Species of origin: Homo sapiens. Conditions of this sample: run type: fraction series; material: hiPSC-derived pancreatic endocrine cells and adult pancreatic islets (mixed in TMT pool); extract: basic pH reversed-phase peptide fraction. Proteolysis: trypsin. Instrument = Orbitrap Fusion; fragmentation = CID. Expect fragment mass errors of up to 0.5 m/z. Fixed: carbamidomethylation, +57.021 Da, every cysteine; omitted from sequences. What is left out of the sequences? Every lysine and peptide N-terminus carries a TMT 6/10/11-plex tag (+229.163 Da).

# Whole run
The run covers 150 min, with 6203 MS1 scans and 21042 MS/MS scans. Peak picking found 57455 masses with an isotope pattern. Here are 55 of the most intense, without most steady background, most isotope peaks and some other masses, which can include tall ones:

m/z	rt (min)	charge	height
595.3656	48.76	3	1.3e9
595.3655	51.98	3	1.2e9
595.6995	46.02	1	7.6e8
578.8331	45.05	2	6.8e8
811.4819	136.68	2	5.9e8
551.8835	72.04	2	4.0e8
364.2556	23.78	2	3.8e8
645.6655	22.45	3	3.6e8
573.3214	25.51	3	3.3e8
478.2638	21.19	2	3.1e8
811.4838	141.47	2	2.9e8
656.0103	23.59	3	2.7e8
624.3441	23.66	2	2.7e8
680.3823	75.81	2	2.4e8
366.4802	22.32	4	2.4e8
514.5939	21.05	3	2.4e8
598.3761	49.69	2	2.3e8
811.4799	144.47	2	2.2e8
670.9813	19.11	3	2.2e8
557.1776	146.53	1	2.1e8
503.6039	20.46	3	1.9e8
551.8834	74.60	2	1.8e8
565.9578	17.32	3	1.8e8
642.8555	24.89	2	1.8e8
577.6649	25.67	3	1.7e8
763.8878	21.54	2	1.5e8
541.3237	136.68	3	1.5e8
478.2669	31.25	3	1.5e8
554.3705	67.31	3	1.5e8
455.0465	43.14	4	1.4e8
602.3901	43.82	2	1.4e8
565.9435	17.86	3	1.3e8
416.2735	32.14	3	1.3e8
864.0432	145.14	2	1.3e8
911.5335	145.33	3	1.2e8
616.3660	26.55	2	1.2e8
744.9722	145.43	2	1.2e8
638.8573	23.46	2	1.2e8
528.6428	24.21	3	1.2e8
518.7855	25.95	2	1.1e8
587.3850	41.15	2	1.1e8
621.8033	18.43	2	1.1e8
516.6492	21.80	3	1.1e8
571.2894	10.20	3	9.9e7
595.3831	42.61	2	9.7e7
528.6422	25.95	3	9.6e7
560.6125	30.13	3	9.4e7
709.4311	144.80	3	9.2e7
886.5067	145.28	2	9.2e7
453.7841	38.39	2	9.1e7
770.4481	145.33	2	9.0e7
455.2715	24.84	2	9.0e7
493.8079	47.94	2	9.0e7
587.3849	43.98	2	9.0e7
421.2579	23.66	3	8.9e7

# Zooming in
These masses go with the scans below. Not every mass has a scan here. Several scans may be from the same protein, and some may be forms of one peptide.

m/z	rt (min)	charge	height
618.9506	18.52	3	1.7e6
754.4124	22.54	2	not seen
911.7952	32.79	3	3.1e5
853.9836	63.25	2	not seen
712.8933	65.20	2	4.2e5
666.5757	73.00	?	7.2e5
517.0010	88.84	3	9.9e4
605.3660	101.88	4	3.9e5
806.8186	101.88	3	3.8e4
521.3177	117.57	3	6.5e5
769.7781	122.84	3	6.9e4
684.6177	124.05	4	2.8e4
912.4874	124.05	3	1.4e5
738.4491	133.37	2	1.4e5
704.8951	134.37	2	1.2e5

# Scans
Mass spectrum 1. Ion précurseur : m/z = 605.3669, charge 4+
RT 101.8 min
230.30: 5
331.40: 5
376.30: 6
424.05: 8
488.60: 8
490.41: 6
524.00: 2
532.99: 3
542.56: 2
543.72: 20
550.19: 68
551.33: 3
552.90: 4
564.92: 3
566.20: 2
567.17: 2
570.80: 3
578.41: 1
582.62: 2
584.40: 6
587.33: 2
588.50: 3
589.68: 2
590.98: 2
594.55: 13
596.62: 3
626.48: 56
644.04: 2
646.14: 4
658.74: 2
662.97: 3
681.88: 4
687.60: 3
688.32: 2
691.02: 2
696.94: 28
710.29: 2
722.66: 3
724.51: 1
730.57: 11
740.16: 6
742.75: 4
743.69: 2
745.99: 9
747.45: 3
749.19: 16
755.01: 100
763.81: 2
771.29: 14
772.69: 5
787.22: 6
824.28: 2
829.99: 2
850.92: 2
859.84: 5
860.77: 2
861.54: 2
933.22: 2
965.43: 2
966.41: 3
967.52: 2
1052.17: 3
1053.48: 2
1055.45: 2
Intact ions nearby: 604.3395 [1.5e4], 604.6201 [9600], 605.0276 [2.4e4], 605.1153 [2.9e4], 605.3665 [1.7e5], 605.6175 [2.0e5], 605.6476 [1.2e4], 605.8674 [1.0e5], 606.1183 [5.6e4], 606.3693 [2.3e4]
Peak labels: 376.30 y1, 424.05 y3 2+, 646.14 y6 2+, 550.19 y7 3+, 626.48 y9 3+, 696.94 y11 3+, 331.40 b1, 771.29 b5, 564.92 b6 2+, 722.66 b8 2+, 787.22 b9 2+
Candidates, best first:
* TPDLDKWEEIKK (high, 99%)

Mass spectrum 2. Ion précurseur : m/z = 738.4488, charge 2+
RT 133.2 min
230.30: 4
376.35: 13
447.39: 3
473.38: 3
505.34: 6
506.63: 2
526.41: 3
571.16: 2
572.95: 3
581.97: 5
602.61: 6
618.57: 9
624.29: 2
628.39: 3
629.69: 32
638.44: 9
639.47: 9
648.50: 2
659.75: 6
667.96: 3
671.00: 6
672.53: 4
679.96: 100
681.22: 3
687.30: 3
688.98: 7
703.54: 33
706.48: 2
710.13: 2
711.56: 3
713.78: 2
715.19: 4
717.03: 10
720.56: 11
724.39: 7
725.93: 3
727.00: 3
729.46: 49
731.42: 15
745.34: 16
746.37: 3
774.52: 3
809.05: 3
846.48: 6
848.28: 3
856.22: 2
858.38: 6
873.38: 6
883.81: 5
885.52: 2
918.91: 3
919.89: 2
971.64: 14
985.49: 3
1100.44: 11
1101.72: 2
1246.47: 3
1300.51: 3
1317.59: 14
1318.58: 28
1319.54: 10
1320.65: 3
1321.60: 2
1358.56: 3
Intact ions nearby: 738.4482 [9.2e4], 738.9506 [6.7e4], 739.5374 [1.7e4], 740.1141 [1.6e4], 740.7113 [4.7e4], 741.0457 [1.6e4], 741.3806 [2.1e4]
Peak labels: 376.35 y1, 618.57 y3, 731.42 y4, 885.52 y6, 745.34 b5, 858.38 b6, 1100.44 b8, 729.46 p-H2O 2+, 746.37 b5 M+1
Candidates, best first:
* DVFPGIELK (low, 45%)
* DVFPGILEK (very low, 10%)
* anything else (low, 45%)

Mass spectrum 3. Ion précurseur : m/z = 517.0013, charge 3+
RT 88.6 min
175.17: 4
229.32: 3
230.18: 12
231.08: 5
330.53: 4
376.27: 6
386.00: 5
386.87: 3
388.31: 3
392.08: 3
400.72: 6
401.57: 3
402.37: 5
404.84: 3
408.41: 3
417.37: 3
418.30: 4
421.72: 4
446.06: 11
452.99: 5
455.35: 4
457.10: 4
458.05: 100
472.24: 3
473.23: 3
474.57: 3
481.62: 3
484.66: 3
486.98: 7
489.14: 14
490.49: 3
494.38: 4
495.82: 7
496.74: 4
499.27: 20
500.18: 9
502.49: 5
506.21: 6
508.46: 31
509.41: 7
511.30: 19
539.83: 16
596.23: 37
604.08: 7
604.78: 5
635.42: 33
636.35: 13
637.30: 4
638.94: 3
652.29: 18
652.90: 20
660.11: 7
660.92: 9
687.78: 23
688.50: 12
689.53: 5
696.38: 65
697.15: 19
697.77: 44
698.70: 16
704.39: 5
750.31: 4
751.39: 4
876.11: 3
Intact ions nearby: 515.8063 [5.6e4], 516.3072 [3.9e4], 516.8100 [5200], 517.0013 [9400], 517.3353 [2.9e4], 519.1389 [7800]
Peak labels: 175.17 y1, 472.24 y4, 635.42 y5, 750.31 y6, 604.08 y8 2+, 458.05 b4 2+, 539.83 b5 2+, 596.23 b6 2+, 652.90 b7 2+, 687.78 b8 2+, 511.30 p-H2O 3+, 636.35 y5 M+1
Candidates, best first:
* LKVDYLIAR (high, 99%)

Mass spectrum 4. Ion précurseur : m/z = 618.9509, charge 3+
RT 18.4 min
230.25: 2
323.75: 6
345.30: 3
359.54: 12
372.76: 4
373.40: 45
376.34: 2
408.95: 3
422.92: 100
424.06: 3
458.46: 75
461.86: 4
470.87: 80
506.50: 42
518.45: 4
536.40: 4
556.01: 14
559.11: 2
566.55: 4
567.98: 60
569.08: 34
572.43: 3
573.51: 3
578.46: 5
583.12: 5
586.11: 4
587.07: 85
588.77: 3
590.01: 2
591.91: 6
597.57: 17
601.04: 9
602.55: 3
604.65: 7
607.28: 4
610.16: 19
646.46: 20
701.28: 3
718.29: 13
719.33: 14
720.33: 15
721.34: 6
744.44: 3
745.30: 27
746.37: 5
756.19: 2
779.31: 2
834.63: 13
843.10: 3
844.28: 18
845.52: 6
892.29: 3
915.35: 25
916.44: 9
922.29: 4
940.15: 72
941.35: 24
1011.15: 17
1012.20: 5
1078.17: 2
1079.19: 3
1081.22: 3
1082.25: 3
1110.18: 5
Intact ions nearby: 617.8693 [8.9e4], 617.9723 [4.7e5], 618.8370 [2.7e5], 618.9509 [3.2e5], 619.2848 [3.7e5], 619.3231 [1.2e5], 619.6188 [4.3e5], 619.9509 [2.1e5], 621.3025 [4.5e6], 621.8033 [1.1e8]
Peak labels: 756.19 y6, 843.10 y7, 940.15 y8, 470.87 y8 2+, 1011.15 y9, 1110.18 y10, 556.01 y10 2+, 745.30 b5, 844.28 b6, 915.35 b7, 458.46 b7 2+, 506.50 y9 2+ or b8 2+, 746.37 b5 M+1, 916.44 b7 M+1, 1012.20 y9 M+1
Candidates, best first:
* AGCQVVAPSDM[+15.9949]M[+15.9949]DGR (high, 99%)

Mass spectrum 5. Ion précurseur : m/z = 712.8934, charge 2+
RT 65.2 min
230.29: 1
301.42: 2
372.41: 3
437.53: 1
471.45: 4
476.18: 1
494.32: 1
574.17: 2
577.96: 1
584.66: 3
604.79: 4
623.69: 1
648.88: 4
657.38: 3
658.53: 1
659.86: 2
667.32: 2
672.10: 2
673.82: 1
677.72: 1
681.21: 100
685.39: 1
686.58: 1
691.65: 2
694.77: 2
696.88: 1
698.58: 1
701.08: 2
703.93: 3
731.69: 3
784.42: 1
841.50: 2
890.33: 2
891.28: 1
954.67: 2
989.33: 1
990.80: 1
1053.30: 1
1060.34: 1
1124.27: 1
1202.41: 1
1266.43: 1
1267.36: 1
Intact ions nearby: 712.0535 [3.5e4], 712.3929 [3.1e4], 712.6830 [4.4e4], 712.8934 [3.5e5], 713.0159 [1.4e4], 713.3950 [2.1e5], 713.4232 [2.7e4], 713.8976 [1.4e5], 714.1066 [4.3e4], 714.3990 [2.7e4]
Peak labels: 954.67 y8, 372.41 b2, 471.45 b3, 584.66 b4, 703.93 p-H2O 2+
Candidates, best first:
* AAVLEAM[+15.9949]TAFR (fairly high, 90%)

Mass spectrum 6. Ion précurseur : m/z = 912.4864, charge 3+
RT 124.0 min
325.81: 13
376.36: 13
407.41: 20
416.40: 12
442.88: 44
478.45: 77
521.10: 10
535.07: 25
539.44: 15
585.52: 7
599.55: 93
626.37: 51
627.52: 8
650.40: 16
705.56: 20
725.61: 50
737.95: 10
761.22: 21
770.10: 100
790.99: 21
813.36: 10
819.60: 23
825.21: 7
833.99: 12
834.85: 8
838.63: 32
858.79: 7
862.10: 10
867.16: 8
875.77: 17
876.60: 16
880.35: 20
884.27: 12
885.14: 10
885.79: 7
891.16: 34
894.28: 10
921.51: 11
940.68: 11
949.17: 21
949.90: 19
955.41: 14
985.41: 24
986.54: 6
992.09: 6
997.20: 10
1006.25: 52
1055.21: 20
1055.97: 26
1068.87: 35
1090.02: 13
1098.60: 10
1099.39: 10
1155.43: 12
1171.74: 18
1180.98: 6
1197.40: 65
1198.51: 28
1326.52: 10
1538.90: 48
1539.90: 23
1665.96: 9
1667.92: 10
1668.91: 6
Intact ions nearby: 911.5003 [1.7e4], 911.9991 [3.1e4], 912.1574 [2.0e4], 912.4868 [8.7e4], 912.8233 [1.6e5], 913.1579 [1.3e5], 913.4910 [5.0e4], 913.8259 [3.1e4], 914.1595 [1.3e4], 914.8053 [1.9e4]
Peak labels: 376.36 y1, 539.44 y2, 626.37 y3, 725.61 y4, 838.63 y5, 985.41 y6, 1098.60 y7, 1538.90 y12, 770.10 y12 2+, 1667.92 y13, 891.16 y14 2+, 416.40 b2, 650.40 b4, 325.81 b4 2+, 813.36 b5, 407.41 b5 2+, 442.88 b6 2+, 955.41 b7, 478.45 b7 2+, 1068.87 b8, 535.07 b8 2+, 599.55 b9 2+, 705.56 b11 2+, 790.99 b13 2+, 819.60 b14 2+, 949.90 b16 2+, 1006.25 b17 2+, 1055.97 b18 2+, 1180.98 b20 2+, 761.22 y12-H2O 2+, 867.16 b15-H2O 2+, 940.68 b16-H2O 2+, 997.20 b17-H2O 2+, 1171.74 b20-H2O 2+, 627.52 y3 M+1, 986.54 y6 M+1, 1539.90 y12 M+1, 1668.91 y13 M+1
Candidates, best first:
* SVPHYAAIEPDGNGLM[+15.9949]IVSYK (high, 99%)

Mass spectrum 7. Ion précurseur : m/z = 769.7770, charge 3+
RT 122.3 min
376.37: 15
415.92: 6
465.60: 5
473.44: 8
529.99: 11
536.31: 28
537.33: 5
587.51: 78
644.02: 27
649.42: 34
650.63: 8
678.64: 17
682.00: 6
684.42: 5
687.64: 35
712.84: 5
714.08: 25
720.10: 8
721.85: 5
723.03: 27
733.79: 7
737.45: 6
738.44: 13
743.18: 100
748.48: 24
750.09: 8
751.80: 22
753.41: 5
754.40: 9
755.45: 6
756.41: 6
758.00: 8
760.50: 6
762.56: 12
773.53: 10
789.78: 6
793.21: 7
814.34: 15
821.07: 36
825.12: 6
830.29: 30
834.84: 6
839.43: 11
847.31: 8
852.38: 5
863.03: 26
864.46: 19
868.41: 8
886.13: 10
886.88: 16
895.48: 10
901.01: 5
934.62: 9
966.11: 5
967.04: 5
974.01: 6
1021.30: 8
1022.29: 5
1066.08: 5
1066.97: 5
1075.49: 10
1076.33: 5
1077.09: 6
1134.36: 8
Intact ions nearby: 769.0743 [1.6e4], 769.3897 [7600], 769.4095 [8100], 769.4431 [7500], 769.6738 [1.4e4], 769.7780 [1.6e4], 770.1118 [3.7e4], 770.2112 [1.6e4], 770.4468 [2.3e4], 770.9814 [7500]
Peak labels: 376.37 y1, 536.31 y2, 649.42 y3, 762.56 y4, 934.62 y6, 415.92 b3 2+, 529.99 b5 2+, 587.51 b6 2+, 644.02 b7 2+, 687.64 b8 2+, 723.03 b9 2+, 773.53 b10 2+, 830.29 b11 2+, 886.88 b12 2+, 684.42 b2-NH3, 678.64 b8-H2O 2+, 714.08 b9-H2O 2+, 821.07 b11-H2O 2+, 537.33 y2 M+1
Candidates, best first:
* NKEVEDLSATLLCK (high, 99%)

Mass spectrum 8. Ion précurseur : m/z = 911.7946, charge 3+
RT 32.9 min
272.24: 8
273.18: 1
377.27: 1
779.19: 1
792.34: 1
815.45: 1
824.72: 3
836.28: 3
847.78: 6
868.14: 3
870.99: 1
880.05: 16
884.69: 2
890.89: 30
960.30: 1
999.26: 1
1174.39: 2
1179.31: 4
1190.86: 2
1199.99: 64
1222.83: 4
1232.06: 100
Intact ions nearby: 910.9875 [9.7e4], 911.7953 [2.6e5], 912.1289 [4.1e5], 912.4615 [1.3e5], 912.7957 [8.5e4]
Peak labels: 272.24 y2, 815.45 y7, 1179.31 y19 2+, 377.27 b1, 824.72 b10 2+, 868.14 b11 2+, 1232.06 b18 2+, 1222.83 b18-H2O 2+
Candidates, best first:
* M[+15.9949]PTQSEEEKLSPSPTTEDPR (fairly high, 90%)

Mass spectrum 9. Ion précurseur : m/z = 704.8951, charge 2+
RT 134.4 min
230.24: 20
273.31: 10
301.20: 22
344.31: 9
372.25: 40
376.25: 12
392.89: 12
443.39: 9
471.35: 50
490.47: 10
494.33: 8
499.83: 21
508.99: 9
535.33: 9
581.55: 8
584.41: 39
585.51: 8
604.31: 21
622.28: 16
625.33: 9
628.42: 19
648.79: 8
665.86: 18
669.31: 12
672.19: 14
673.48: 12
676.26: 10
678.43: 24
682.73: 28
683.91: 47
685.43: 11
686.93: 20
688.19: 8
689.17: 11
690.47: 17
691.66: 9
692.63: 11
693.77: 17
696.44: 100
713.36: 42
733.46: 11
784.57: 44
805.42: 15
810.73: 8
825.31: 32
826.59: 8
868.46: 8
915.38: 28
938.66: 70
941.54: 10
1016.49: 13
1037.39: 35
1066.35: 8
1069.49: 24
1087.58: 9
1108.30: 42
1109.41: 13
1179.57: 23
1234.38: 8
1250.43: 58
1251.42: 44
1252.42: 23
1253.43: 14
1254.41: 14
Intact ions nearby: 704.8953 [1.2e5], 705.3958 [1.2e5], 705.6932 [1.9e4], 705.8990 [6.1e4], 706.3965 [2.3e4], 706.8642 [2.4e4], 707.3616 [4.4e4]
Relative to scan 5, this peptide measures about 16.00 Da lighter. Recurring here: scan 5's b2, b3 and b4. Shifted by that mass: scan 5's y8 to 938.66.
Peak labels: 494.33 y4, 625.33 y5, 696.44 y6, 825.31 y7, 938.66 y8, 1037.39 y9, 1108.30 y10, 301.20 b1, 372.25 b2, 471.35 b3, 584.41 b4, 713.36 b5, 784.57 b6, 915.38 b7, 1016.49 b8, 1087.58 b9, 376.25 y3-NH3, 678.43 y6-H2O, 1069.49 b9-H2O, 273.31 a1, 344.31 a2, 443.39 a3, 585.51 b4 M+1, 1109.41 y10 M+1
Candidates, best first:
* AAVLEAMTAFR (high, 99%)

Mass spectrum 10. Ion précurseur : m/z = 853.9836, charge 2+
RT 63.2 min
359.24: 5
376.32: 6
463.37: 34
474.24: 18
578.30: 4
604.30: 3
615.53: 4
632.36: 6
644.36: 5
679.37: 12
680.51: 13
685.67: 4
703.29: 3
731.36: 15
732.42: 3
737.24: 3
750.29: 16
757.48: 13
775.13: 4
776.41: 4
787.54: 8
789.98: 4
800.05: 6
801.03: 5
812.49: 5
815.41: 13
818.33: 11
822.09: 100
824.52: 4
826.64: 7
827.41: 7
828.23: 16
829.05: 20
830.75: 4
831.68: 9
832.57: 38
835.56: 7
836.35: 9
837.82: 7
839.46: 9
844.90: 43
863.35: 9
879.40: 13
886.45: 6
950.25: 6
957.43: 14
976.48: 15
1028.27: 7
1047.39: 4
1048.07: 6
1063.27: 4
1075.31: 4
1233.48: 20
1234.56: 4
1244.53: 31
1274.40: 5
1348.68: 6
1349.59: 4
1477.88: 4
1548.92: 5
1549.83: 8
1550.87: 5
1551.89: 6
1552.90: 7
Peak labels: 376.32 y1, 463.37 y2, 578.30 y3, 679.37 y4, 750.29 y5, 863.35 y6, 976.48 y7, 1233.48 y10, 1348.68 y11, 474.24 b2, 632.36 b4, 731.36 b5, 957.43 b7, 1244.53 b10, 604.30 a4, 703.29 a5, 844.90 p-H2O 2+, 1234.56 y10 M+1, 1349.59 y11 M+1
Candidates, best first:
* EDGTVLLATDSK (high, 99%)

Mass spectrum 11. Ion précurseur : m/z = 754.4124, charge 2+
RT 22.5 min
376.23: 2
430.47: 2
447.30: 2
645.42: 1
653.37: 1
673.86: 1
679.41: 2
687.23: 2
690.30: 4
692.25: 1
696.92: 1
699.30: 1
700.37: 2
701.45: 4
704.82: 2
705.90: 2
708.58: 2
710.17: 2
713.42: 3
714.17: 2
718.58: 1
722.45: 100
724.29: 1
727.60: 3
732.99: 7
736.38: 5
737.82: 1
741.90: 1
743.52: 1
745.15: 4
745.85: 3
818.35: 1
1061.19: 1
Peak labels: 376.23 y1, 447.30 y2
Candidates, best first:
* AEM[+15.9949]LQNEAK (fairly high, 90%)

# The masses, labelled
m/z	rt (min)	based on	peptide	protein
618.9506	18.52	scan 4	AGCQVVAPSDM[+15.9949]M[+15.9949]DGR	ALAD
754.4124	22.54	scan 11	AEM[+15.9949]LQNEAK	LAMB1
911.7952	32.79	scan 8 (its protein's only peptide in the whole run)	M[+15.9949]PTQSEEEKLSPSPTTEDPR	MTA3 (rests on one peptide)
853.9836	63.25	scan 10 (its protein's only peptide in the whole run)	EDGTVLLATDSK	NR2C2 (rests on one peptide)
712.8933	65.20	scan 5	AAVLEAM[+15.9949]TAFR	ALAD
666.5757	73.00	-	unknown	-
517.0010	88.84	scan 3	LKVDYLIAR	RICTOR
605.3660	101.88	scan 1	TPDLDKWEEIKK	RICTOR
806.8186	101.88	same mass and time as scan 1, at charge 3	TPDLDKWEEIKK	RICTOR
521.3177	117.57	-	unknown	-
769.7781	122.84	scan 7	NKEVEDLSATLLCK	PDE4DIP (or a close relative)
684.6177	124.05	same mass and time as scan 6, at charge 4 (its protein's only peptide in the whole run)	SVPHYAAIEPDGNGLM[+15.9949]IVSYK	NUDCD1 (rests on one peptide)
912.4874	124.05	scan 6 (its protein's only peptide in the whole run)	SVPHYAAIEPDGNGLM[+15.9949]IVSYK	NUDCD1 (rests on one peptide)
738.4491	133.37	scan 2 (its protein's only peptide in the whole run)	DVFPGIELK (only a guess)	DYNC2H1, if the peptide is right (rests on one peptide)
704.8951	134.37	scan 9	AAVLEAMTAFR	ALAD

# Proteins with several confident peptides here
- Scans 1 and 3: 2 peptides of Rapamycin-insensitive companion of mTOR (RICTOR, Q6R327). These scans cover residues 123-131 and 911-922 of its 1708 residues.
- Scans 4, 5 and 9: 2 peptides of Delta-aminolevulinic acid dehydratase (ALAD, P13716). These scans cover residues 160-174 and 298-308 of its 330 residues.